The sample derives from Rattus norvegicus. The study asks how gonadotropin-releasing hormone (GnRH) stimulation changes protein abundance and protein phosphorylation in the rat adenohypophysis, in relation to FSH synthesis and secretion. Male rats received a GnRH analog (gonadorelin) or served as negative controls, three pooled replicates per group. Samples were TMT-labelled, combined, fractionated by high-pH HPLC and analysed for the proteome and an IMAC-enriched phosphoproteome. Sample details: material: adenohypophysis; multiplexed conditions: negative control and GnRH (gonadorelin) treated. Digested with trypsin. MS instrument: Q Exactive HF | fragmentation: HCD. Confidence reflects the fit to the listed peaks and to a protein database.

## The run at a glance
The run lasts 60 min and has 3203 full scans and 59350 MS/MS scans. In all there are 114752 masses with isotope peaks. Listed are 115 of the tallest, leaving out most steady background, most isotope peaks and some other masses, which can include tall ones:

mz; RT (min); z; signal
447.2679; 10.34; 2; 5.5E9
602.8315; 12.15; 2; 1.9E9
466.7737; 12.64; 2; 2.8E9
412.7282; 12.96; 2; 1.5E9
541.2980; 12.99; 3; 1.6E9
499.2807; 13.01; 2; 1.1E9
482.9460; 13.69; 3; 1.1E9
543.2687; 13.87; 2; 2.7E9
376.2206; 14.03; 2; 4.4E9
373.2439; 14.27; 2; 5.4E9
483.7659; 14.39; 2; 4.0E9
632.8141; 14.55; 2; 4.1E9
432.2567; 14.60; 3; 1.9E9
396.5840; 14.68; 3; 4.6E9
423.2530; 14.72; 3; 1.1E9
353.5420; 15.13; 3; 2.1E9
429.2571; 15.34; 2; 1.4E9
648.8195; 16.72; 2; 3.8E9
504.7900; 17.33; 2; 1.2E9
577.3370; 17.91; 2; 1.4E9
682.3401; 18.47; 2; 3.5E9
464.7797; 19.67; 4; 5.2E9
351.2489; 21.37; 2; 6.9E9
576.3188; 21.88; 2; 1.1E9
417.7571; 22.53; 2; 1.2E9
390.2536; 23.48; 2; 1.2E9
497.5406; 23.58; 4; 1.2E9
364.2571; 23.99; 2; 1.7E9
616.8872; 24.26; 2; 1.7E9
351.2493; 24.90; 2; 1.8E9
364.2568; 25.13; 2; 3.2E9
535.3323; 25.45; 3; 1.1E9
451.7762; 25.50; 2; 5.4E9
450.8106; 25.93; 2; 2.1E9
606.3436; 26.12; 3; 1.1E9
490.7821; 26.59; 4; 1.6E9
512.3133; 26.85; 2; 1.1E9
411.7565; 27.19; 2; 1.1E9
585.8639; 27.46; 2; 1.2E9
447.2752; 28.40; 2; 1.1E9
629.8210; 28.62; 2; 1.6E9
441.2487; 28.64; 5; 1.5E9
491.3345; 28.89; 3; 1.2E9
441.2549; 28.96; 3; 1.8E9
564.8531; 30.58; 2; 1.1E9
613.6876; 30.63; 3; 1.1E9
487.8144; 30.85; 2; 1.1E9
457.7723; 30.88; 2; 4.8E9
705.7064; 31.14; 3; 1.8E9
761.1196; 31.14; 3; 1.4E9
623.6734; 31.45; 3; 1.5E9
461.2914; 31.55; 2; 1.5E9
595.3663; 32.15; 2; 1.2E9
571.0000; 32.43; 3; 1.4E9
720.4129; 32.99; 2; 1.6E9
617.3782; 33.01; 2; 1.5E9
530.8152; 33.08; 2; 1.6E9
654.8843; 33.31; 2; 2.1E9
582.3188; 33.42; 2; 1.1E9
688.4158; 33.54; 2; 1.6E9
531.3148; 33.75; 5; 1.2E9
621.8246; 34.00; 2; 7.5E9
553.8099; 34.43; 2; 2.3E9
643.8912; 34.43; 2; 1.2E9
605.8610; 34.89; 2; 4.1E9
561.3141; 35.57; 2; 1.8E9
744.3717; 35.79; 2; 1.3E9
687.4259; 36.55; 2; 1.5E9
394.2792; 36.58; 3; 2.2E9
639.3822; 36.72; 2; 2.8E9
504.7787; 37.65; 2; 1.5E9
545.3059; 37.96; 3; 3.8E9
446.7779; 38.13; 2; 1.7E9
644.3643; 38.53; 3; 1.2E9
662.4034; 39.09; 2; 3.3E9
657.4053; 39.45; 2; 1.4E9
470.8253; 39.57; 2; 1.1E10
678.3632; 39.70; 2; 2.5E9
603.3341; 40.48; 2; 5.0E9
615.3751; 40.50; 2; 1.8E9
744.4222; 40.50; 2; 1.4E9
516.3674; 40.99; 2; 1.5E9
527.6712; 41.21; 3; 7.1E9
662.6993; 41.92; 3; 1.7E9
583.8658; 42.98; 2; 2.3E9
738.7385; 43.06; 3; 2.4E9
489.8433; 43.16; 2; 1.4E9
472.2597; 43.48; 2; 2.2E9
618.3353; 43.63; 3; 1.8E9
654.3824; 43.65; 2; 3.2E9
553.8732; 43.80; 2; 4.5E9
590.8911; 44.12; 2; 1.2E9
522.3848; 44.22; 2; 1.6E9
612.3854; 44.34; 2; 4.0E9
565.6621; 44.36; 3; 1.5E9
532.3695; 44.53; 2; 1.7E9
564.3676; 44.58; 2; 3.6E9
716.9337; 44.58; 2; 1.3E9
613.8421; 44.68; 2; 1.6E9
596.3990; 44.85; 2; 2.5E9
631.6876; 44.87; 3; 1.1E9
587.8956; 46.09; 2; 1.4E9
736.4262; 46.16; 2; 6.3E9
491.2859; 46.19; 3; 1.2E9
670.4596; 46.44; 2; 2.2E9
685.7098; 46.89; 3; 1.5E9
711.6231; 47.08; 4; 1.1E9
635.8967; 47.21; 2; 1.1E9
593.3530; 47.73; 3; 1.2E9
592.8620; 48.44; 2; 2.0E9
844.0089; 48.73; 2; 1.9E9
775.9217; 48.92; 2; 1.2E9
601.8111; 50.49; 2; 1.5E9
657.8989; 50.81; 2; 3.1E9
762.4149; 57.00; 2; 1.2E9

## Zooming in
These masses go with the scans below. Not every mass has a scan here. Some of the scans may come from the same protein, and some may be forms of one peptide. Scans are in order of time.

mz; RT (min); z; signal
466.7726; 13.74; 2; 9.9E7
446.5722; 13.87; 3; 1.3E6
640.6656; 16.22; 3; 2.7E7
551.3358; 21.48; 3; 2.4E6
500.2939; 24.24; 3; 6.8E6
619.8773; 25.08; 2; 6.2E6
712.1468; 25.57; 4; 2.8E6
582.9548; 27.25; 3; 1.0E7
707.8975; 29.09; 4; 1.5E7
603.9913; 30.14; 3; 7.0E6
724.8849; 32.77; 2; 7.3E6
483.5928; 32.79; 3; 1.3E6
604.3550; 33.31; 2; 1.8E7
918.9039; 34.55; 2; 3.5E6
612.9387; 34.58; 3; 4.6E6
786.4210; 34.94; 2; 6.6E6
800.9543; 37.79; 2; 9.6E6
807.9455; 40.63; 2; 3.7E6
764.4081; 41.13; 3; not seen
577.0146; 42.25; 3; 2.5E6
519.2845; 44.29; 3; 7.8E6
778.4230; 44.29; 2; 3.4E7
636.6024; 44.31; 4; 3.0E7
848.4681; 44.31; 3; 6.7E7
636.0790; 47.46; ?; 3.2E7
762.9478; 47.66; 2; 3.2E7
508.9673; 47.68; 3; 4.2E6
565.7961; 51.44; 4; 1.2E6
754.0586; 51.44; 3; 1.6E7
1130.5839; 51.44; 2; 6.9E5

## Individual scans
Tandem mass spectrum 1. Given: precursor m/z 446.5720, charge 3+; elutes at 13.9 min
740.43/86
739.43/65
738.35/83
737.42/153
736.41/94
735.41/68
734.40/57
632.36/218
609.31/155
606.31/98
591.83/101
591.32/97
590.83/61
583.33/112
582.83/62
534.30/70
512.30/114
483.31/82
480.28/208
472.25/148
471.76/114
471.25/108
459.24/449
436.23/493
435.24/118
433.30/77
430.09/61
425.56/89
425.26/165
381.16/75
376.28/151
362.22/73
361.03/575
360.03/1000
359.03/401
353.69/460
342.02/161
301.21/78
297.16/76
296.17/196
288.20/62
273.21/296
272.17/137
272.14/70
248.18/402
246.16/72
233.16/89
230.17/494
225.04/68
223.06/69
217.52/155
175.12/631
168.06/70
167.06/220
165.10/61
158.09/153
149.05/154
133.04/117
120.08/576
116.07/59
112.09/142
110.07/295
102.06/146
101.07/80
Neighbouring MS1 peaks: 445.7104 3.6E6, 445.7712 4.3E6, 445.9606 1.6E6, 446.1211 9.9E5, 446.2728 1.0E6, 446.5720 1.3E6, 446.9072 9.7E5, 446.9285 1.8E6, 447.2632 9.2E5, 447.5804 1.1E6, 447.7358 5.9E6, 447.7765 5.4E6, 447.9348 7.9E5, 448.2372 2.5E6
Labelled peaks: 175.12 y1+ +R, 435.24 y3+ +PY, 296.17 y4++ +R, 353.69 y5++ +D, 158.09 y1-NH3+, 112.09 imm R-NH3, 230.17 tag ion
Rank 1: [TMT6plex]-VSTDDRPYR (prob. 98%)
From: Zinc finger protein 397 (Zfp397, A0ABK0M9Y3)

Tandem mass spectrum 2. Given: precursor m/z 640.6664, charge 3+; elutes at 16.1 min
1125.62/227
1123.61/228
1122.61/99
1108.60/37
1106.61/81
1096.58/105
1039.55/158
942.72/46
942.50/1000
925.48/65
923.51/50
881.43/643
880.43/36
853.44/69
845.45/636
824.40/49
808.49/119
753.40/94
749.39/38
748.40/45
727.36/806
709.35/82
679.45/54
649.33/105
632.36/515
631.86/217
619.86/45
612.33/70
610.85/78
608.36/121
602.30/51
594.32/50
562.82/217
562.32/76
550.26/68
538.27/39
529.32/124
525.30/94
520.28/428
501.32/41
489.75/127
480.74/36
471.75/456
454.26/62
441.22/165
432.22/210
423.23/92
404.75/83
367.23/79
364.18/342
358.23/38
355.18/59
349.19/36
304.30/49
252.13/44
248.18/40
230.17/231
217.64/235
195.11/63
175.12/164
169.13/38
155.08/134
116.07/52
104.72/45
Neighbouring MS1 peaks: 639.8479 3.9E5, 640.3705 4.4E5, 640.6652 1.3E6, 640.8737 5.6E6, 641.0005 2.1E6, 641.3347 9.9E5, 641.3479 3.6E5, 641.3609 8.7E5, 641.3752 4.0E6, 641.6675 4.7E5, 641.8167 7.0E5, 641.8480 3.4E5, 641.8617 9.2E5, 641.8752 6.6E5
Labelled peaks: 175.12 y1+ +R, 349.19 y3+ +SS, 550.26 y5+ +NS, 649.33 y6+ +V, 748.40 y7+ +V, 845.45 y8+ +P, 423.23 y8++, 942.50 y9+ +P, 471.75 y9++, 1039.55 y10+ +P, 520.28 y10++, 1096.58 y11+ +G, 367.23 b1+ +[TMT6plex]-H, 454.26 b2+ +S, 525.30 b3+ +A, 612.33 b4+ +S, 727.36 b5+ +D, 364.18 b5++, 881.43 b7+ +PG, 441.22 b7++, 489.75 b8++ +P, 538.27 b9++ +P, 925.48 y9-NH3+, 594.32 b4-H2O+, 709.35 b5-H2O+, 355.18 b5-H2O++, 432.22 b7-H2O++, 480.74 b8-H2O++, 853.44 a7+, 155.08 int PG, 195.11 int PP, 252.13 int PGP, 230.17 tag ion
Rank 1: [TMT6plex]-HSASDPGPPPVVNSSSR (prob. 99%)
From: MIA SH3 domain ER export factor 3 (Mia3, A0ABK0LMS4)

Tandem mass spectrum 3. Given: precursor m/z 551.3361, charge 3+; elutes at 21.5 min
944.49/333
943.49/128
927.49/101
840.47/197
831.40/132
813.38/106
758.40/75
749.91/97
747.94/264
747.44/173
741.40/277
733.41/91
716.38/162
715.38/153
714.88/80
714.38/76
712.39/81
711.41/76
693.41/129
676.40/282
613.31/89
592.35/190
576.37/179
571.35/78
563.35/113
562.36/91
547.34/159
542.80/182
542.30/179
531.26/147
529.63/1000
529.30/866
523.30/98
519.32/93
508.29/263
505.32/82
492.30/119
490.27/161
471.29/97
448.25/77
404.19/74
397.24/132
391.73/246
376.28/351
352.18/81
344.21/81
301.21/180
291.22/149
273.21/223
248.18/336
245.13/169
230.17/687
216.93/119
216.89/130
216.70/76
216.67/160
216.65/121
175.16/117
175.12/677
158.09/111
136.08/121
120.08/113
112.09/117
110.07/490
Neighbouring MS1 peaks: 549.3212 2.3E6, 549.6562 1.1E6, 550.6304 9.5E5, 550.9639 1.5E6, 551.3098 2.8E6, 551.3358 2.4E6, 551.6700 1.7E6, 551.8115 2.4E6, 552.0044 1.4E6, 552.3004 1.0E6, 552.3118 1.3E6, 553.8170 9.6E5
Labelled peaks: 175.12 y1+ +R, 711.41 y6+, 563.35 y8++ +GK[TMT6plex], 676.40 y10++ +PE, 301.21 b1+ +[TMT6plex]-A, 471.29 b5++, 576.37 b7++ +PI, 158.09 y1-NH3+, 693.41 y6-H2O+, 273.21 a1+, 112.09 imm R-NH3, 230.17 tag ion
Rank 1: [TMT6plex]-APEGK[TMT6plex]PIPTQR (prob. 98%)
From: Neurogenic locus notch homolog protein 2 (Notch2, Q9QW30)

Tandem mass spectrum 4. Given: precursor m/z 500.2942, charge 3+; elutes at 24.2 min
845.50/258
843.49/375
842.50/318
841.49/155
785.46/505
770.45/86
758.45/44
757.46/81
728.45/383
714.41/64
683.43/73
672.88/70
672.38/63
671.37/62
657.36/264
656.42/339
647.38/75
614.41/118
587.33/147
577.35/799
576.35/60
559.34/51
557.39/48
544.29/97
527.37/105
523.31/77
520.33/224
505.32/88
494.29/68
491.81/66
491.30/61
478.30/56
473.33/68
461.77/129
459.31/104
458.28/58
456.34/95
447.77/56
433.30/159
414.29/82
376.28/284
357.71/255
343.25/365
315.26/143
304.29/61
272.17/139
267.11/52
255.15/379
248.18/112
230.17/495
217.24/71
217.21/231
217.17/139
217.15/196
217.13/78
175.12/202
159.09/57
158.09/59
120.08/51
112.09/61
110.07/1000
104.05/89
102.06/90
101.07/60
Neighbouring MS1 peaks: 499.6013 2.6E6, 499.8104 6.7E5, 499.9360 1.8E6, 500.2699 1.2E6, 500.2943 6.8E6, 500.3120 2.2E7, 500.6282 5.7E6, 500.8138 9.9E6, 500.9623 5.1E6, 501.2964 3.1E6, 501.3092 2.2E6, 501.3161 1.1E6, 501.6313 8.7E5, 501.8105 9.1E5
Labelled peaks: 376.28 y1+ +K[TMT6plex], 433.30 y2+ +G, 217.15 y2++, 520.33 y3+ +S, 577.35 y4+ +G, 714.41 y5+ +H, 357.71 y5++, 343.25 b1+ +[TMT6plex]-I, 414.29 b2+ +A, 527.37 b3+ +L, 656.42 b4+ +E, 785.46 b5+ +E, 461.77 b6++ +H, 559.34 y4-H2O+, 315.26 a1+, 757.46 a5+, 494.29 precursor-H2O+++, 267.11 int EH, 102.06 imm E, 110.07 imm H, 230.17 tag ion
Rank 1: [TMT6plex]-IALEEHGSGK[TMT6plex] (prob. 99%)
From: Elongator complex protein 3 (Elp3, D4ACM1)

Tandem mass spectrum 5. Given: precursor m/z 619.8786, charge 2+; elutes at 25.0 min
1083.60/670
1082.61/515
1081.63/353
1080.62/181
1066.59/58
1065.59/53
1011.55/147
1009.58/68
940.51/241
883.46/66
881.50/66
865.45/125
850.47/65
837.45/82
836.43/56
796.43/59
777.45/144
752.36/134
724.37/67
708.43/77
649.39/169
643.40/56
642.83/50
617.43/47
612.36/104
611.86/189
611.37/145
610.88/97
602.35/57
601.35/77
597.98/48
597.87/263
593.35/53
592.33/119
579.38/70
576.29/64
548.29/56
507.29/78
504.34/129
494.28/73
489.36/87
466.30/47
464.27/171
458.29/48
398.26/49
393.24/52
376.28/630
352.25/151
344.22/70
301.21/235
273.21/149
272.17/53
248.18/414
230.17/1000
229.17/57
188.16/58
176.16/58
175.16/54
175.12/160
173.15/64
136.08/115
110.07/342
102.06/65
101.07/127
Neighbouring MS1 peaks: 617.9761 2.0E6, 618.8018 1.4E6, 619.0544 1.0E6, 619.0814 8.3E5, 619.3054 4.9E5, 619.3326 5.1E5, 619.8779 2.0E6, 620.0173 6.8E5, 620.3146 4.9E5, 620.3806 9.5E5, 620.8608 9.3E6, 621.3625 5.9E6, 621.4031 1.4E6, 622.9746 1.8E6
Labelled peaks: no assignments
Rank 1: unknown
Several fragments fit a peptide of similar m/z: [TMT6plex]-AYQAAMK[TMT6plex]/2 at m/z 620.86, with 376.28 y1+, 464.27 b2+, 592.33 b3+, 649.39 y4+, 777.45 y5+, 865.45 b6+, 940.51 y6+

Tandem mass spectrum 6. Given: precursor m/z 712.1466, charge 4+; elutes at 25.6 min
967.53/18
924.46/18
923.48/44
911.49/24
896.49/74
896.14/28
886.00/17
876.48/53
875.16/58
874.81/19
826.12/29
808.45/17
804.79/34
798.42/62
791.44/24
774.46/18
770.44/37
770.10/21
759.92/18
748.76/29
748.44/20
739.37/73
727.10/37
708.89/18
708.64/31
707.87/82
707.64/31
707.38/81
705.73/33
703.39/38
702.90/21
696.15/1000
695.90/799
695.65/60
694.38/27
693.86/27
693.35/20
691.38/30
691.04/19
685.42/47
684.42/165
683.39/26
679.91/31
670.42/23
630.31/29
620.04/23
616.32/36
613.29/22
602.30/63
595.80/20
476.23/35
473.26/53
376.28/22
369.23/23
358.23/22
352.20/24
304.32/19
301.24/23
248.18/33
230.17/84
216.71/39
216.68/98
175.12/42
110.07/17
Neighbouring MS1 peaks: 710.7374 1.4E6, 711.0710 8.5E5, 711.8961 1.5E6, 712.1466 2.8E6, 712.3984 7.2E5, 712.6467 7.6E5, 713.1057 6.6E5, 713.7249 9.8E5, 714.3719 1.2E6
Labelled peaks: 175.12 y1+ +R, 369.23 y3+ +PP, 923.48 y8+, 739.37 y13++, 967.53 y15++ +VK[TMT6plex], 748.44 y18+++ +PVI, 791.44 y19+++ +E, 358.23 b1+ +[TMT6plex]-Q, 473.26 b2+ +D, 602.30 b3+ +E, 798.42 b5+ +PV, 911.49 b6+ +I, 684.42 b8++ +VK[TMT6plex], 826.12 b18+++, 352.20 y3-NH3+, 616.32 y11-H2O++, 707.38 precursor-H2O++++, 707.64 precursor-NH3++++, 230.17 tag ion
Rank 1: [TMT6plex]-QDEPVIVK[TMT6plex]PMP[Oxidation]GRPNTQNPPR isolated at M+1 (prob. 60%) / [TMT6plex]-QDEPVIVK[TMT6plex]PM[Oxidation]PGRPNTQNPPR isolated at M+1 (prob. 20%)
The peaks do not settle the modification site.
From: MIA SH3 domain ER export factor 3 (Mia3, A0ABK0LMS4)

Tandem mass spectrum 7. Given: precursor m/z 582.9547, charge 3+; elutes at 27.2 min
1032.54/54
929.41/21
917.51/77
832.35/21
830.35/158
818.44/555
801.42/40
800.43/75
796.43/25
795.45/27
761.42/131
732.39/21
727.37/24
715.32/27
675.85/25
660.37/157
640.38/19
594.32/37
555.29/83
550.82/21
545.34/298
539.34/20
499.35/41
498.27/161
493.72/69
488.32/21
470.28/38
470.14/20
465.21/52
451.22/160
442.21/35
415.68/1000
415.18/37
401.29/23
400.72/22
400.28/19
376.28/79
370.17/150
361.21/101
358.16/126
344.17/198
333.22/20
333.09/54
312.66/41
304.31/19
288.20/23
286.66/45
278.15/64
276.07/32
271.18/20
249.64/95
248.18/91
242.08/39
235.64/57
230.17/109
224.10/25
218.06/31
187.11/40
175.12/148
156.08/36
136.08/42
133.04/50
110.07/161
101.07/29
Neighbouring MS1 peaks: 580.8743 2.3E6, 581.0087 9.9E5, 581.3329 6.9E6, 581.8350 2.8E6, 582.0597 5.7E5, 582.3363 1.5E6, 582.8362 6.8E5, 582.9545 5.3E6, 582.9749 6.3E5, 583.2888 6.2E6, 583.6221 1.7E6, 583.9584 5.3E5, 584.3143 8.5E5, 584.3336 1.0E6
Labelled peaks: 175.12 y1+ +R, 288.20 y2+ +L, 401.29 y3+ +L, 488.32 y4+ +S, 545.34 y5+ +G, 660.37 y6+ +D, 761.42 y7+ +T, 818.44 y8+ +G, 917.51 y9+ +V, 1032.54 y10+ +D, 361.21 b1+ +[TMT6plex]-M, 498.27 b2+ +H, 249.64 b2++, 555.29 b3+ +G, 278.15 b3++, 715.32 b4+ +C[Carbamidomethyl], 358.16 b4++, 830.35 b5+ +D, 415.68 b5++, 929.41 b6+ +V, 465.21 b6++, 493.72 b7++ +G, 271.18 y2-NH3+, 800.43 y8-H2O+, 400.72 y8-H2O++, 333.22 a1+, 470.28 a2+, 218.06 int GC[Carbamidomethyl], 276.07 int C[Carbamidomethyl]D, 333.09 int GC[Carbamidomethyl]D, 470.14 int HGC[Carbamidomethyl]D, 110.07 imm H, 133.04 imm C(cam), 230.17 tag ion
Rank 1: [TMT6plex]-MHGC[Carbamidomethyl]DVGTDGSLLR (prob. 99%)
From: A2b (RT1-A2b, Q9QYP7)

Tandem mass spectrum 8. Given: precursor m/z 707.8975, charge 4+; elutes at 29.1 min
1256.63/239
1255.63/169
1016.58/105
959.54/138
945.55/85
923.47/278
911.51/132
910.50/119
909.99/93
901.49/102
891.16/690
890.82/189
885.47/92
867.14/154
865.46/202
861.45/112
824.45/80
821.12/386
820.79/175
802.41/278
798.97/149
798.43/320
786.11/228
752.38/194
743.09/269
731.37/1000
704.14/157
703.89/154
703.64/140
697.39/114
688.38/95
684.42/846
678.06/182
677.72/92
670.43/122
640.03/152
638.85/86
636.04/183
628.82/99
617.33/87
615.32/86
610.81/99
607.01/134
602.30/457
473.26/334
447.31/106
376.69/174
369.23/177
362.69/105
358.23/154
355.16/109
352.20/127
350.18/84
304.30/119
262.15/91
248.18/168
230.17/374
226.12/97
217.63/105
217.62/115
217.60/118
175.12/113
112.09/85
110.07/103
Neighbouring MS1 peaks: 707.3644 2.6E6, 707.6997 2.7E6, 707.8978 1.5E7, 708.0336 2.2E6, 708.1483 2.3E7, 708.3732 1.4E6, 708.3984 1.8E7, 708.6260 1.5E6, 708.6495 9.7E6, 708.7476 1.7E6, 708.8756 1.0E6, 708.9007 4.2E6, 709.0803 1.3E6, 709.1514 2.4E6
Labelled peaks: 175.12 y1+ +R, 369.23 y3+ +PP, 923.47 y8+, 617.33 y11++ +PGR, 731.37 y13++ +PM, 909.99 y14++ +K[TMT6plex], 607.01 y14+++, 959.54 y15++ +V, 640.03 y15+++, 677.72 y16+++ +I, 743.09 y18+++ +PV, 786.11 y19+++ +E, 824.45 y20+++ +D, 358.23 b1+ +[TMT6plex]-Q, 473.26 b2+ +D, 602.30 b3+ +E, 798.43 b5+ +PV, 911.51 b6+ +I, 684.42 b8++ +VK[TMT6plex], 636.04 b13+++, 820.79 b18+++, 885.47 b20+++ +PP, 352.20 y3-NH3+, 901.49 y14-NH3++, 703.64 precursor-NH3++++, 112.09 imm R-NH3, 230.17 tag ion, 678.06 y16+++ isotope, 703.89 precursor-NH3++++ isotope
Rank 1: [TMT6plex]-QDEPVIVK[TMT6plex]PMPGRPNTQNPPR (prob. 99%)
From: MIA SH3 domain ER export factor 3 (Mia3, A0ABK0LMS4)

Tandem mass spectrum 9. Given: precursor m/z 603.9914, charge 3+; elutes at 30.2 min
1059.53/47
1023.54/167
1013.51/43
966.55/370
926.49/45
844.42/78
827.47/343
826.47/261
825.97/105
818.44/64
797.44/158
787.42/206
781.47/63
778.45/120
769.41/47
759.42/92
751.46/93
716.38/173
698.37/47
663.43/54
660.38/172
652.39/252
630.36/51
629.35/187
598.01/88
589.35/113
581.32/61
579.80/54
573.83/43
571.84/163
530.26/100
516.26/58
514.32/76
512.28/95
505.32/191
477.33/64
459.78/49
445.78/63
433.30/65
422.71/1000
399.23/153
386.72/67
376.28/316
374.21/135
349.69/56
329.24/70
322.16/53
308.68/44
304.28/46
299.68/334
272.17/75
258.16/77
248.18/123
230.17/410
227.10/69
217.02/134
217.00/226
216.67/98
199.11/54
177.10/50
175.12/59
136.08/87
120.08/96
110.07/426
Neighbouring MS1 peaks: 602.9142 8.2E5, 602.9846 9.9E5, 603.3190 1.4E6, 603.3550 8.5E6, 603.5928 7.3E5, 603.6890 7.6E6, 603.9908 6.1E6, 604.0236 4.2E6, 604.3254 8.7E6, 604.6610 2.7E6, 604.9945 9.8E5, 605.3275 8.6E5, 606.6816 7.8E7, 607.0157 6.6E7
Labelled peaks: 376.28 y1+ +K[TMT6plex], 505.32 y2+ +E, 652.39 y3+ +F, 751.46 y4+ +V, 966.55 y6+ +SQ, 299.68 b3++ +[TMT6plex]-RPD, 844.42 b5+ +MN[Deamidated], 422.71 b5++, 530.26 b7++ +SQ, 579.80 b8++ +V, 581.32 b3-NH3+, 120.08 imm F, 230.17 tag ion
Rank 1: [TMT6plex]-RPDMN[Deamidated]SQVFEK[TMT6plex] (prob. 99%)
From: MIA SH3 domain ER export factor 3 (Mia3, A0ABK0LMS4)

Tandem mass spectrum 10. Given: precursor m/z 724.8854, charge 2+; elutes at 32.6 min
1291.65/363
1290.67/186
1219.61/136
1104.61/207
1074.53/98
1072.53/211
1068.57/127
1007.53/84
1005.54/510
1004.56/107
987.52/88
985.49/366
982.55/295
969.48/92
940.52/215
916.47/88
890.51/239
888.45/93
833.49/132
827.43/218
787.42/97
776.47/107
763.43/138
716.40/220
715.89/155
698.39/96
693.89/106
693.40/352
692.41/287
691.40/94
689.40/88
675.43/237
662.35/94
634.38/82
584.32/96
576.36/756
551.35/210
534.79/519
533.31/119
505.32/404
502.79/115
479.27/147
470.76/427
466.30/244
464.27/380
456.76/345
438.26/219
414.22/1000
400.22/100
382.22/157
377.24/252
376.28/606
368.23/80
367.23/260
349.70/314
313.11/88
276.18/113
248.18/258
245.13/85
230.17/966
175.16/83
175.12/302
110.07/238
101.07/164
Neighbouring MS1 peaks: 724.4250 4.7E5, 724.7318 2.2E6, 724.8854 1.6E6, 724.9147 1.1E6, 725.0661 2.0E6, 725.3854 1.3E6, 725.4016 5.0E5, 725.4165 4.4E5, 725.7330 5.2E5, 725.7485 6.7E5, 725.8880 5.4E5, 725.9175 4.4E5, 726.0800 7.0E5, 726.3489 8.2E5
Labelled peaks: 175.12 y1+ +R, 533.31 y5+, 662.35 y6+ +E, 888.45 y8+ +PE, 985.49 y9+ +P, 1072.53 y10+ +S, 377.24 b1+ +[TMT6plex]-F, 464.27 b2+ +S, 787.42 b5+ +PPE, 916.47 b6+ +E, 1074.53 b8+ +TG, 245.13 y2-NH3+, 715.89 precursor-H2O++, 230.17 tag ion
Rank 1: [TMT6plex]-FSPPEETGLSR (prob. 99%)
From: MIA SH3 domain ER export factor 3 (Mia3, A0ABK0LMS4)

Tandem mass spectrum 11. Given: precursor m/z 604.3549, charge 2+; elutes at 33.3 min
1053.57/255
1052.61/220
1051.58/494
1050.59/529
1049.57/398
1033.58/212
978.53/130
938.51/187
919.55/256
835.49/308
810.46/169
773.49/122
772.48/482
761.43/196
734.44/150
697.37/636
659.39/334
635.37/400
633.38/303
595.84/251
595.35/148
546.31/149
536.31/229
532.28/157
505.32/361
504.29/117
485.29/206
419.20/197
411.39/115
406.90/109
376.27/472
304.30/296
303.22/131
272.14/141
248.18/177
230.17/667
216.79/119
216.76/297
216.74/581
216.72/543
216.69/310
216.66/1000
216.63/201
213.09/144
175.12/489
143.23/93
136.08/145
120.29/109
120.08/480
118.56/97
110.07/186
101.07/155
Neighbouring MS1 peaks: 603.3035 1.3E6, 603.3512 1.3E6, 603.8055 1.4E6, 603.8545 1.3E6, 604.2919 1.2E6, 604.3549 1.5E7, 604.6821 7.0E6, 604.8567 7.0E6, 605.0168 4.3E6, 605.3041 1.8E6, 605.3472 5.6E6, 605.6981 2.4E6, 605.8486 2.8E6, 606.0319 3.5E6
Labelled peaks: 175.12 y1+ +R, 546.31 b3+ +[TMT6plex]-TQS, 659.39 b4+ +I, 772.48 b5+ +L, 919.55 b6+ +F, 1033.58 b7+ +N, 272.14 y2-NH3+, 419.20 y3-NH3+, 532.28 y4-NH3+, 303.22 a1+, 595.35 precursor-H2O++, 595.84 precursor-NH3++, 101.07 imm Q, 120.08 imm F, 230.17 tag ion
Rank 1: [TMT6plex]-TQSILFNR (prob. 70%)
From: DnaJ heat shock protein family (Hsp40) member C13 (Dnajc13, A0A8I6AFJ7), if the peptide is right
Probably mixed in: [TMT6plex]-SPAPDIQLQQEK[TMT6plex]/3 at m/z 604.68, with 376.27 y1+, 485.29 b3+, 505.32 y2+, 697.37 b5+, 761.43 y4+, 810.46 b6+, 938.51 b7+

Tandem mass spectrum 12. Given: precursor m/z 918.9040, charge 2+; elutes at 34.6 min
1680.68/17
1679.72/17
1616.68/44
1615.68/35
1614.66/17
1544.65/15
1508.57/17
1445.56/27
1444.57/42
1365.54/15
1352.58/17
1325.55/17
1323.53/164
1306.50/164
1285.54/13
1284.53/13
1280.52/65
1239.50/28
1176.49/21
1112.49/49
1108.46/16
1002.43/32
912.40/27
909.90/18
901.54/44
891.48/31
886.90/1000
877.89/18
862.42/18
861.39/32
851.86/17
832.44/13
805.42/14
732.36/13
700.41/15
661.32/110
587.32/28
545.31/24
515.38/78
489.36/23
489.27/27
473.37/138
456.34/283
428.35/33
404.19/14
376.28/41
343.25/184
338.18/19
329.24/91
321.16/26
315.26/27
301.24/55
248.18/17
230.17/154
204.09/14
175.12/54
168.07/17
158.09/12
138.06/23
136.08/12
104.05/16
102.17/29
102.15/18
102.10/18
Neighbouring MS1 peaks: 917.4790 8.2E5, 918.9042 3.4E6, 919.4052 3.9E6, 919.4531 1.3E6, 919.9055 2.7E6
Labelled peaks: 175.12 y1+ +R, 338.18 y2+ +Y, 1176.49 y9+, 1508.57 y12+ +C[Carbamidomethyl]GD, 329.24 b1+ +[TMT6plex]-V, 489.27 b2+ +C[Carbamidomethyl], 661.32 b4+ +GD, 732.36 b5+ +A, 861.39 b6+ +E, 1108.46 b8+ +C[Carbamidomethyl]S, 1239.50 b9+ +M, 1352.58 b10+ +L, 158.09 y1-NH3+, 321.16 y2-NH3+, 1112.49 y9-CH4SO+, 1284.53 y11-CH4SO+, 1444.57 y12-CH4SO+, 301.24 a1+, 886.90 precursor-CH4SO++, 909.90 precursor-H2O++, 104.05 imm M, 136.08 imm Y, 230.17 tag ion, 1285.54 y11-CH4SO+ isotope
Rank 1: [TMT6plex]-VC[Carbamidomethyl]GDAEC[Carbamidomethyl]SMLM[Oxidation]YR (prob. 95%)
From: MIA SH3 domain ER export factor 3 (Mia3, A0ABK0LMS4)

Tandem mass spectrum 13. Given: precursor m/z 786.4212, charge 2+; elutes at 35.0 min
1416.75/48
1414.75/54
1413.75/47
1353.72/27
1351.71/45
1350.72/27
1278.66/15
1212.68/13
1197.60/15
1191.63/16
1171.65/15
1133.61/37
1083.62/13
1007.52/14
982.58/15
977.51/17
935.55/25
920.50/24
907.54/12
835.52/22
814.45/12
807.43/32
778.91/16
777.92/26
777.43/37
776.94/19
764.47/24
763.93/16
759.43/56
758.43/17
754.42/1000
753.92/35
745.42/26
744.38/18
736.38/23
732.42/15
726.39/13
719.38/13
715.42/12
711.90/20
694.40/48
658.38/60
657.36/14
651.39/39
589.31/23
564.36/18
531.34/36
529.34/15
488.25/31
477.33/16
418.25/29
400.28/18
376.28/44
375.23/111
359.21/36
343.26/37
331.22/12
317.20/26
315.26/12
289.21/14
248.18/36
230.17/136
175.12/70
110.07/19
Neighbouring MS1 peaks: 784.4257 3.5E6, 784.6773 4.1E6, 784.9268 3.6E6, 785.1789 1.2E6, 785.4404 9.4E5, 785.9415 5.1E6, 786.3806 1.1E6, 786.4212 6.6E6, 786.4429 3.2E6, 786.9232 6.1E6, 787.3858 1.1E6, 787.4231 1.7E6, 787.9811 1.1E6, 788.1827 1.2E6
Labelled peaks: 175.12 y1+ +R, 375.23 y3+ +SL, 317.20 b1+ +[TMT6plex]-S, 418.25 b2+ +T, 531.34 b3+ +L, 694.40 b4+ +Y, 935.55 b6+ +LQ, 1197.60 b8+ +M[Oxidation]D, 814.45 y7-CH4SO+, 977.51 y8-CH4SO+, 1191.63 y10-CH4SO+, 1133.61 b8-CH4SO+, 289.21 a1+, 907.54 a6+, 754.42 precursor-CH4SO++, 230.17 tag ion
Rank 1: [TMT6plex]-STLYLQM[Oxidation]DSLR (prob. 90%)
From: LOC367586 protein (LOC367586, Q5M7V3)

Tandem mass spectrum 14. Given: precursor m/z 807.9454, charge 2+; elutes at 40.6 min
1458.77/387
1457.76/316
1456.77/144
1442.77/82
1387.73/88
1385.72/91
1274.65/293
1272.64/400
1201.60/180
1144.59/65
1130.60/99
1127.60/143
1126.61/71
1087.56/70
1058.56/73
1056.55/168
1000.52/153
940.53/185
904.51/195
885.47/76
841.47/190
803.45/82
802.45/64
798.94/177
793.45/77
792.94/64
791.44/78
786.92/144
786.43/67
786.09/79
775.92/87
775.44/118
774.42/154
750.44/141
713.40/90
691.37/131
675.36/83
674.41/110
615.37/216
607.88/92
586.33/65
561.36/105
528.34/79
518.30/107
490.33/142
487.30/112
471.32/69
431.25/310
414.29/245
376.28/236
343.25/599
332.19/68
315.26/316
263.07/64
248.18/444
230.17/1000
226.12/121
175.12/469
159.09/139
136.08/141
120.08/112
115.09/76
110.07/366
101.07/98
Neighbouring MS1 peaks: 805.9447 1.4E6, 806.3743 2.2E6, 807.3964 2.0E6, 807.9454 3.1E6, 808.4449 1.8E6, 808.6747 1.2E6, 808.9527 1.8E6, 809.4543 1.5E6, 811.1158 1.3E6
Labelled peaks: 175.12 y1+ +R, 675.36 y6+, 774.42 y7+ +V, 1000.52 y9+ +PE, 1087.56 y10+ +S, 1144.59 y11+ +G, 1201.60 y12+ +G, 1272.64 y13+ +A, 343.25 b1+ +[TMT6plex]-L, 414.29 b2+ +A, 471.32 b3+ +G, 528.34 b4+ +G, 615.37 b5+ +S, 841.47 b7+ +PE, 940.53 b8+ +V, 1126.61 b9+ +W, 315.26 a1+, 798.94 precursor-H2O++, 159.09 imm W, 230.17 tag ion
Rank 1: [TMT6plex]-LAGGSPEVWAGSVR (prob. 99%)
From: MIA SH3 domain ER export factor 3 (Mia3, A0ABK0LMS4)

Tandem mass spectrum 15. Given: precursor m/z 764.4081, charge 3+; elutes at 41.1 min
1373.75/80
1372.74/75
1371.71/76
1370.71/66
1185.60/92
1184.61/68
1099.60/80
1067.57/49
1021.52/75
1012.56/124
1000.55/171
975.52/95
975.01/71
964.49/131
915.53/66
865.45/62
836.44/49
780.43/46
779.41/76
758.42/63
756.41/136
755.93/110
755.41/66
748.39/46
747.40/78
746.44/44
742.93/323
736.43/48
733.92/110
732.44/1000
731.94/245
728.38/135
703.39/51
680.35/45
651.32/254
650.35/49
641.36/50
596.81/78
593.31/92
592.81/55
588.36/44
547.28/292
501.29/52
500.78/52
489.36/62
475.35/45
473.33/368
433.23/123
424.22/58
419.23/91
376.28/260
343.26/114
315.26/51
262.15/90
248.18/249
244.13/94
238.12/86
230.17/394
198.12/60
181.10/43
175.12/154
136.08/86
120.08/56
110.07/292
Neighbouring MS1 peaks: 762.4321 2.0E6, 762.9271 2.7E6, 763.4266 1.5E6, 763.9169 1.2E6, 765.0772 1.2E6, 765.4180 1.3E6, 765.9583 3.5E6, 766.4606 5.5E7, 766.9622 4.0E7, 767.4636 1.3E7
Labelled peaks: no assignments
Rank 1: unknown

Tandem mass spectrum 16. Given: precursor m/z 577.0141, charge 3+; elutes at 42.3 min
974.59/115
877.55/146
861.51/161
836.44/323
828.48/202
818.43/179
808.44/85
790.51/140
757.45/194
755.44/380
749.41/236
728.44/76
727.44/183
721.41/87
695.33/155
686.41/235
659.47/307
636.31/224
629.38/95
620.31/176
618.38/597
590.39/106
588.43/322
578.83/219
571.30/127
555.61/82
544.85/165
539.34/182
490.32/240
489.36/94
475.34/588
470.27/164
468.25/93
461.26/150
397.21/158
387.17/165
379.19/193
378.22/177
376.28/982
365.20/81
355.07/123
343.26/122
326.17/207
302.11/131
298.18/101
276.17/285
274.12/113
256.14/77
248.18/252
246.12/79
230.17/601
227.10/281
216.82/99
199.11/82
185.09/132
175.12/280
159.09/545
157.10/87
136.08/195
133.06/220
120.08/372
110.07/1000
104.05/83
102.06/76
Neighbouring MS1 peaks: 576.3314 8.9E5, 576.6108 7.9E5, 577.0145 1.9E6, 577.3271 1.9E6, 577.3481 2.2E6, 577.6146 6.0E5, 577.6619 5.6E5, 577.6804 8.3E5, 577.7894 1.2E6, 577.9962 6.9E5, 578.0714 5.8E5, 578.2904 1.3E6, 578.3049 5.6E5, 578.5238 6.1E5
Labelled peaks: 376.28 y1+ +K[TMT6plex], 475.34 y2+ +V, 588.43 y3+ +I, 659.47 y4+ +A, 790.51 y5+ +M, 877.55 y6+ +S, 974.59 y7+ +P, 343.26 b1+ +[TMT6plex]-L, 490.32 b2+ +F, 618.38 b3+ +Q, 755.44 b4+ +H, 378.22 b4++, 470.27 b6++ +PS, 571.30 b8++ +MA, 461.26 b6-H2O++, 590.39 a3+, 727.44 a4+, 157.10 int PS-CO, 185.09 int PS, 387.17 int PSMA, 104.05 imm M, 110.07 imm H, 120.08 imm F, 230.17 tag ion
Rank 1: [TMT6plex]-LFQHPSMAIVK[TMT6plex] (prob. 99%)
From: DnaJ heat shock protein family (Hsp40) member C13 (Dnajc13, A0A8I6AFJ7)

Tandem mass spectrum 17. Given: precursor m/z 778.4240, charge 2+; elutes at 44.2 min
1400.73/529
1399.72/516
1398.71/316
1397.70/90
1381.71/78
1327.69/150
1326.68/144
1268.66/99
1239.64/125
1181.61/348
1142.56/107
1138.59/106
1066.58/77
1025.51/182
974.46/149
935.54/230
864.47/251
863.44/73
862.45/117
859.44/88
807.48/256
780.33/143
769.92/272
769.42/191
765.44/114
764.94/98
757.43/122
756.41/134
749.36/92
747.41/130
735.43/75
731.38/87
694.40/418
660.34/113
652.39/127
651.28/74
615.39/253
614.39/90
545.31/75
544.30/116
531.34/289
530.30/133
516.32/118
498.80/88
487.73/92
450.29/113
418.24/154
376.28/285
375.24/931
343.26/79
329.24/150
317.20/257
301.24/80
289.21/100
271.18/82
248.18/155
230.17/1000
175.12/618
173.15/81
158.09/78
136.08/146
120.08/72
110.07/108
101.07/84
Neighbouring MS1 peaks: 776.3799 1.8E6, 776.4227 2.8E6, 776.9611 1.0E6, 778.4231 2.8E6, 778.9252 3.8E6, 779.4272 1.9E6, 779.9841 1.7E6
Against scan 13, the neutral mass is about 15.99 Da lighter. Shared peaks include scan 13's b1+, b3+, b4+, b6+, y1+ and y3+. Shifted by that mass: that scan's b8+ to 1181.61.
Labelled peaks: 175.12 y1+ +R, 375.24 y3+ +SL, 749.36 y6+ +QMD, 862.45 y7+ +L, 1025.51 y8+ +Y, 1138.59 y9+ +L, 1239.64 y10+ +T, 317.20 b1+ +[TMT6plex]-S, 531.34 b3+ +TL, 694.40 b4+ +Y, 807.48 b5+ +L, 935.54 b6+ +Q, 1066.58 b7+ +M, 1181.61 b8+ +D, 1381.71 b10+ +SL, 158.09 y1-NH3+, 271.18 y2-NH3+, 289.21 a1+, 769.42 precursor-H2O++, 101.07 imm Q, 136.08 imm Y, 230.17 tag ion, 769.92 precursor-H2O++ isotope
Rank 1: [TMT6plex]-STLYLQMDSLR (prob. 99%)
From: LOC367586 protein (LOC367586, Q5M7V3)

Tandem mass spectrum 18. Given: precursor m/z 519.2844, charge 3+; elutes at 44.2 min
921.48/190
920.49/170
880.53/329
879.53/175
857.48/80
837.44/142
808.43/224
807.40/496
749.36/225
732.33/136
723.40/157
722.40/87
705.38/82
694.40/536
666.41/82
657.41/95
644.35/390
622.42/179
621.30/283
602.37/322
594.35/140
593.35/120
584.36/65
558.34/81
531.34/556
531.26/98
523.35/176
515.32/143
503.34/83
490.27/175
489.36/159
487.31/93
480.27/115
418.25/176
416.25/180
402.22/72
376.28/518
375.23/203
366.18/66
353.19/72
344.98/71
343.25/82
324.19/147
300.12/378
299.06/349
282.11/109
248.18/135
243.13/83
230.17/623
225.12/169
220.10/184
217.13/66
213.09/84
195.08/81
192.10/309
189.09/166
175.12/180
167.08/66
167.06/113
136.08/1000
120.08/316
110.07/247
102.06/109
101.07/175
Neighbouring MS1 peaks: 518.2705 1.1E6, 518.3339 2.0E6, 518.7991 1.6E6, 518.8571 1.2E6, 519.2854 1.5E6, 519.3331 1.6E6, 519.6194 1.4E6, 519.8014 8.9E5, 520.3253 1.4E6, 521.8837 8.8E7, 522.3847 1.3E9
Same neutral mass as scan 17, at another charge and at about the same time. Recurring here: that scan's b3+, b4+, y1+, y3+ and y6+.
Labelled peaks: 175.12 y1+ +R, 375.23 y3+ +SL, 621.30 y5+ +MD, 749.36 y6+ +Q, 418.25 b2+ +[TMT6plex]-ST, 531.34 b3+ +L, 694.40 b4+ +Y, 732.33 y6-NH3+, 366.18 y6-H2O++, 503.34 a3+, 666.41 a4+, 101.07 imm Q, 136.08 imm Y, 230.17 tag ion
Rank 1: [TMT6plex]-STLYLQMDSLR (prob. 99%)
From: LOC367586 protein (LOC367586, Q5M7V3)

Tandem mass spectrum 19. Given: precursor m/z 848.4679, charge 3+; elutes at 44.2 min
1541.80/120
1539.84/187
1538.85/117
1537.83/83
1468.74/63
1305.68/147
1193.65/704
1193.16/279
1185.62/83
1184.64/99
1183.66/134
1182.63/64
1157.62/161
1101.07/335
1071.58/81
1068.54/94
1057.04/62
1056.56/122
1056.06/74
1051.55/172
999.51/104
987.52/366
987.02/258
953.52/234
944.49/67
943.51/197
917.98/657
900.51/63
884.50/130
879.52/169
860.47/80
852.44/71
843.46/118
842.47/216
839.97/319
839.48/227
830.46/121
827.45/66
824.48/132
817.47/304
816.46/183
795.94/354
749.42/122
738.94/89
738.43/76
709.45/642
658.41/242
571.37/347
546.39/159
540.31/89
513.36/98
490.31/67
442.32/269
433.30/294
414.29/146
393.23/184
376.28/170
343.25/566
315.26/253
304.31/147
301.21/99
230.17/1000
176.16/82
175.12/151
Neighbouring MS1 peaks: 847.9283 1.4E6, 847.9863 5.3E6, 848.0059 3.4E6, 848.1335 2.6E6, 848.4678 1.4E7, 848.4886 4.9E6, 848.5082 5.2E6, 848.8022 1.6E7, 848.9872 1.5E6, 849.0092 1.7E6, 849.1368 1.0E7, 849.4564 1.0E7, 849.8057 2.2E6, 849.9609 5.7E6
Labelled peaks: 376.28 y1+ +K[TMT6plex], 433.30 y2+ +G, 546.39 y3+ +L, 709.45 y4+ +Y, 824.48 y5+ +D, 953.52 y6+ +E, 1068.54 y7+ +D, 830.46 y10++ +FSK[TMT6plex], 943.51 y12++ +PE, 987.02 y13++ +S, 1051.55 y14++ +E, 1101.07 y15++ +V, 343.25 b1+ +[TMT6plex]-I, 442.32 b2+ +V, 571.37 b3+ +E, 658.41 b4+ +S, 884.50 b6+ +PE, 738.43 b9++ +FSK[TMT6plex], 795.94 b10++ +D, 860.47 b11++ +E, 917.98 b12++ +D, 999.51 b13++ +Y, 1056.06 b14++ +L, 315.26 a1+, 842.47 precursor-H2O+++, 230.17 tag ion, 987.52 y13++ isotope, 1056.56 b14++ isotope
Rank 1: [TMT6plex]-IVESPEFSK[TMT6plex]DEDYLGK[TMT6plex] (prob. 99%)
From: SEC23-interacting protein (Sec23ip, A6IA18)

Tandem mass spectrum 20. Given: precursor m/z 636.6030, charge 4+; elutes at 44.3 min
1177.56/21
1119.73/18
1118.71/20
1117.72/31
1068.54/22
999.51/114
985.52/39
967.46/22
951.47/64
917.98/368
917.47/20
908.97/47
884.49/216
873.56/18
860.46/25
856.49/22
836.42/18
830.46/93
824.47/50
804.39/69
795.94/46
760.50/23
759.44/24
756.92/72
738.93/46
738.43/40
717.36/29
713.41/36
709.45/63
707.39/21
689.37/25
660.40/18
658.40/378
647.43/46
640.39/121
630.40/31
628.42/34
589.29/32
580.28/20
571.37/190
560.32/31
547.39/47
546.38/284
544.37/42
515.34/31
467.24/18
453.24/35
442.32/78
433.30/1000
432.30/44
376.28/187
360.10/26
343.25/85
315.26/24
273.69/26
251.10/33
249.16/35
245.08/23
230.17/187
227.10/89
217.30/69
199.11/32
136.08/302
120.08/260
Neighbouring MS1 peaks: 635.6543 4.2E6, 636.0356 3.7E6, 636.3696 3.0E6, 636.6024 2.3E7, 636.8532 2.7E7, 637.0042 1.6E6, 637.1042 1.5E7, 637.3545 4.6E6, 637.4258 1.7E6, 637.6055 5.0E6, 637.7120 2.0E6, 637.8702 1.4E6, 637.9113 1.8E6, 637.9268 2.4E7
Same neutral mass as scan 19, at another charge and at about the same time. Recurring here: that scan's b13++, y1+, y2+, y3+, y4+, y5+, y7+ and y10++.
Labelled peaks: 376.28 y1+ +K[TMT6plex], 433.30 y2+ +G, 546.38 y3+ +L, 273.69 y3++, 709.45 y4+ +Y, 824.47 y5+ +D, 1068.54 y7+ +DE, 713.41 y8++ +K[TMT6plex], 756.92 y9++ +S, 830.46 y10++ +F, 343.25 b1+ +[TMT6plex]-I, 442.32 b2+ +V, 571.37 b3+ +E, 658.40 b4+ +S, 884.49 b6+ +PE, 738.43 b9++ +FSK[TMT6plex], 795.94 b10++ +D, 860.46 b11++ +E, 917.98 b12++ +D, 999.51 b13++ +Y, 640.39 b4-H2O+, 908.97 b12-H2O++, 315.26 a1+, 630.40 a4+, 199.11 int PE-CO, 227.10 int PE, 245.08 int DE, 360.10 int DED, 560.32 int SK[TMT6plex]D, 689.37 int SK[TMT6plex]DE, 707.39 int FSK[TMT6plex]D, 717.36 int K[TMT6plex]DED, 120.08 imm F, 136.08 imm Y, 230.17 tag ion, 738.93 b9++ isotope
Rank 1: [TMT6plex]-IVESPEFSK[TMT6plex]DEDYLGK[TMT6plex] (prob. 99%)
From: SEC23-interacting protein (Sec23ip, A6IA18)

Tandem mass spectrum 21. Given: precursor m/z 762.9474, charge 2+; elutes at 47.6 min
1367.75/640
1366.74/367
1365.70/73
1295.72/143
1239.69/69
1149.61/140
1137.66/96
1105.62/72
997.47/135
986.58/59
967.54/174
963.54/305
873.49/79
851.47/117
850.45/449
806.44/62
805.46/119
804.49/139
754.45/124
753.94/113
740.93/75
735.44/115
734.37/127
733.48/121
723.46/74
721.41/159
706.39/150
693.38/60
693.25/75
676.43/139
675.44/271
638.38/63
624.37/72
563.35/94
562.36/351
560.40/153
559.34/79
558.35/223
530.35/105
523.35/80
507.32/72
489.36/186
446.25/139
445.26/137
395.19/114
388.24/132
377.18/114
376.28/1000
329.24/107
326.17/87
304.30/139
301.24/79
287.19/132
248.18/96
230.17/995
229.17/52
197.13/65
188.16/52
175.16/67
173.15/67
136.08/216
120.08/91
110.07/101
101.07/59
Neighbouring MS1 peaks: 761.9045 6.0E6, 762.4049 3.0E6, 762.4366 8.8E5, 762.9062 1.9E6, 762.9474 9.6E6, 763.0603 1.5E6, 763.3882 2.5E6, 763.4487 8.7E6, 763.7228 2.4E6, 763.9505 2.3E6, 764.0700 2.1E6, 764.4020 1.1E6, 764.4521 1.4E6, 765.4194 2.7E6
Labelled peaks: 376.28 y1+ +K[TMT6plex], 562.36 y2+ +W, 675.44 y3+ +L, 804.49 y4+ +E, 967.54 y5+ +Y, 1137.66 y7+ +GL, 287.19 b1+ +[TMT6plex]-G, 388.24 b2+ +T, 445.26 b3+ +G, 558.35 b4+ +L, 721.41 b5+ +Y, 850.45 b6+ +E, 963.54 b7+ +L, 1149.61 b8+ +W, 530.35 a4+, 753.94 precursor-H2O++, 754.45 precursor-NH3++, 136.08 imm Y, 230.17 tag ion
Rank 1: [TMT6plex]-GTGLYELWK[TMT6plex] (prob. 99%)
From: Elongator complex protein 3 (Elp3, D4ACM1)

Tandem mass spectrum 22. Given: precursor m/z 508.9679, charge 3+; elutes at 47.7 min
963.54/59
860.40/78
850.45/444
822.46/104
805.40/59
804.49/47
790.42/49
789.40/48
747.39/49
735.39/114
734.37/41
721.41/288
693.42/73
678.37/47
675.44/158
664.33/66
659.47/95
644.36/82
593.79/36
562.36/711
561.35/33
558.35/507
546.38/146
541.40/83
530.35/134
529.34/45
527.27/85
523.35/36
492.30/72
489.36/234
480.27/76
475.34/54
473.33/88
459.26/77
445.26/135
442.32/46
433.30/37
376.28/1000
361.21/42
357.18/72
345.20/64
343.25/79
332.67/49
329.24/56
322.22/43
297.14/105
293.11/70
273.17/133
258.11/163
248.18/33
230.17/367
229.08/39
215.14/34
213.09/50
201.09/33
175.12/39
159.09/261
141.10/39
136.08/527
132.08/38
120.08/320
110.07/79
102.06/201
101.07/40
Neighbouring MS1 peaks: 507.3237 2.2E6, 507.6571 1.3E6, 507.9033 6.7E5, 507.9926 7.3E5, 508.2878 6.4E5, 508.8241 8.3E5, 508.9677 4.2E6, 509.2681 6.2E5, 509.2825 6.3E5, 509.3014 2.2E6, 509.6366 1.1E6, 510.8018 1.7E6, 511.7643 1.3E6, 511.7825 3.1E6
The same neutral mass as scan 21, at another charge and at about the same time. Shared peaks include that scan's b4+, b5+, b6+, b7+, y1+, y2+, y3+ and y4+.
Labelled peaks: 376.28 y1+ +K[TMT6plex], 562.36 y2+ +W, 675.44 y3+ +L, 804.49 y4+ +E, 445.26 b3+ +[TMT6plex]-GTG, 558.35 b4+ +L, 721.41 b5+ +Y, 850.45 b6+ +E, 963.54 b7+ +L, 273.17 y2-NH3++, 530.35 a4+, 693.42 a5+, 822.46 a6+, 293.11 int YE, 102.06 imm E, 136.08 imm Y, 159.09 imm W, 230.17 tag ion
Rank 1: [TMT6plex]-GTGLYELWK[TMT6plex] (prob. 99%)
From: Elongator complex protein 3 (Elp3, D4ACM1)
Probably mixed in: [TMT6plex]-VYADGIFDLFHSGHAR/4 at m/z 509.27, with 175.12 y1+, 492.30 b2+, 527.27 y5+, 664.33 y6+, 678.37 b4+, 735.39 b5+

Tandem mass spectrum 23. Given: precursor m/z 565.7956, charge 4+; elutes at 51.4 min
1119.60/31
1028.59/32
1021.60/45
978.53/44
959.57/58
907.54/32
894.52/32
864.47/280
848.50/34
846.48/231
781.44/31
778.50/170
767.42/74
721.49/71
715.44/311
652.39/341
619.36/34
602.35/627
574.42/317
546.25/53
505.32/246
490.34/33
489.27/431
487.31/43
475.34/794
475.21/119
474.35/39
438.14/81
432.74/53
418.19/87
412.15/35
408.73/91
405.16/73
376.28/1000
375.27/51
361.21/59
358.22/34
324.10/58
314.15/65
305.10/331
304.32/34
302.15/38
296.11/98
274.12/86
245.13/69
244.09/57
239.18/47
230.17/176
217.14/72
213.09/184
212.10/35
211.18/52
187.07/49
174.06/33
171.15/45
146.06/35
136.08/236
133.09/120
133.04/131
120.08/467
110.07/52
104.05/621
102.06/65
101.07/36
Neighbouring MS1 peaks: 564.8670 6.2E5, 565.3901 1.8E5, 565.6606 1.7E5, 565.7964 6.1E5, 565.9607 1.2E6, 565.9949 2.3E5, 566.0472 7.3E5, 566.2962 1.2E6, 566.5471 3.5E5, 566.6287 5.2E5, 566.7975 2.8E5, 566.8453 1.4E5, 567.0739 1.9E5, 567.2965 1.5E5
Labelled peaks: 376.28 y1+ +K[TMT6plex], 505.32 y2+ +E, 652.39 y3+ +F, 767.42 y4+ +D, 864.47 y5+ +P, 432.74 y5++, 978.53 y6+ +N, 361.21 b1+ +[TMT6plex]-M, 489.27 b2+ +Q, 602.35 b3+ +L, 715.44 b4+ +I, 846.48 b5+ +M, 959.57 b6+ +L, 1119.60 b7+ +C[Carbamidomethyl], 487.31 y2-H2O+, 212.10 int NP, 213.09 int PD, 217.14 int IM-CO, 245.13 int IM, 274.12 int LC[Carbamidomethyl], 296.11 int C[Carbamidomethyl]Y-CO, 324.10 int C[Carbamidomethyl]Y, 405.16 int MLC[Carbamidomethyl], 438.14 int C[Carbamidomethyl]YN, 101.07 imm Q, 102.06 imm E, 104.05 imm M, 120.08 imm F, 133.04 imm C(cam), 136.08 imm Y, 230.17 tag ion
Rank 1: [TMT6plex]-MQLIMLC[Carbamidomethyl]YNPDFEK[TMT6plex] (prob. 99%)
From: Glutathione S-transferase Mu 1 (Gstm1, P04905)

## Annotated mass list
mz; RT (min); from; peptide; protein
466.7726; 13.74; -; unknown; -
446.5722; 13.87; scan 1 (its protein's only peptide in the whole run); [TMT6plex]-VSTDDRPYR; Zfp397 (rests on one peptide)
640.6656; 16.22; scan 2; [TMT6plex]-HSASDPGPPPVVNSSSR; Mia3
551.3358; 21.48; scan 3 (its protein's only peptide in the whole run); [TMT6plex]-APEGK[TMT6plex]PIPTQR; Notch2 (rests on one peptide)
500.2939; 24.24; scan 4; [TMT6plex]-IALEEHGSGK[TMT6plex]; Elp3
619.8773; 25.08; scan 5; unknown; -
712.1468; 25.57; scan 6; [TMT6plex]-QDEPVIVK[TMT6plex]PMP[Oxidation]GRPNTQNPPR isolated at M+1 (site uncertain); Mia3
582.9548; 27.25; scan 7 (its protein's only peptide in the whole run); [TMT6plex]-MHGC[Carbamidomethyl]DVGTDGSLLR; RT1-A2b (rests on one peptide)
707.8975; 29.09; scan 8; [TMT6plex]-QDEPVIVK[TMT6plex]PMPGRPNTQNPPR; Mia3
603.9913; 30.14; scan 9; [TMT6plex]-RPDMN[Deamidated]SQVFEK[TMT6plex]; Mia3
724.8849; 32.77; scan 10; [TMT6plex]-FSPPEETGLSR; Mia3
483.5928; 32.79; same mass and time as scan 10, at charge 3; [TMT6plex]-FSPPEETGLSR; Mia3
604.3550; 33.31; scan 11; [TMT6plex]-TQSILFNR (uncertain); Dnajc13, if the peptide is right
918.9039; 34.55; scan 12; [TMT6plex]-VC[Carbamidomethyl]GDAEC[Carbamidomethyl]SMLM[Oxidation]YR; Mia3
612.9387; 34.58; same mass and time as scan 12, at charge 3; [TMT6plex]-VC[Carbamidomethyl]GDAEC[Carbamidomethyl]SMLM[Oxidation]YR; Mia3
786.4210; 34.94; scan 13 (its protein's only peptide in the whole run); [TMT6plex]-STLYLQM[Oxidation]DSLR; LOC367586 protein (Q5M7V3) (rests on one peptide)
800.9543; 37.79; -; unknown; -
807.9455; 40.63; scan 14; [TMT6plex]-LAGGSPEVWAGSVR; Mia3
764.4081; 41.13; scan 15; unknown; -
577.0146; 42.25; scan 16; [TMT6plex]-LFQHPSMAIVK[TMT6plex]; Dnajc13
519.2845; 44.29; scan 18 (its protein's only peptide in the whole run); [TMT6plex]-STLYLQMDSLR; LOC367586 protein (Q5M7V3) (rests on one peptide)
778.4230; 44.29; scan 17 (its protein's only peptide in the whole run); [TMT6plex]-STLYLQMDSLR; LOC367586 protein (Q5M7V3) (rests on one peptide)
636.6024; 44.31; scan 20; [TMT6plex]-IVESPEFSK[TMT6plex]DEDYLGK[TMT6plex]; Sec23ip
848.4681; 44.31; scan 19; [TMT6plex]-IVESPEFSK[TMT6plex]DEDYLGK[TMT6plex]; Sec23ip
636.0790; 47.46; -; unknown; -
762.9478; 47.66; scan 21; [TMT6plex]-GTGLYELWK[TMT6plex]; Elp3
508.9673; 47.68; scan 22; [TMT6plex]-GTGLYELWK[TMT6plex]; Elp3
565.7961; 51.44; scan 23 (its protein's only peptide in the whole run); [TMT6plex]-MQLIMLC[Carbamidomethyl]YNPDFEK[TMT6plex]; Gstm1 (rests on one peptide)
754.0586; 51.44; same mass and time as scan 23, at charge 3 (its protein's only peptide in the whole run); [TMT6plex]-MQLIMLC[Carbamidomethyl]YNPDFEK[TMT6plex]; Gstm1 (rests on one peptide)
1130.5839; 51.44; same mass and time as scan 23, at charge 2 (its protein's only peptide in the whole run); [TMT6plex]-MQLIMLC[Carbamidomethyl]YNPDFEK[TMT6plex]; Gstm1 (rests on one peptide)

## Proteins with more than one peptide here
- Scans 2, 6, 8, 9, 10, 12 and 14: 6 peptides of MIA SH3 domain ER export factor 3 (Mia3, A0ABK0LMS4). These scans cover residues 37-49, 78-91, 613-623, 740-750, 1703-1723 and 1790-1806 of its 1968 residues.
- Scans 4, 21 and 22: 2 peptides of Elongator complex protein 3 (Elp3, D4ACM1). These scans cover residues 332-340 and 515-524 of its 554 residues.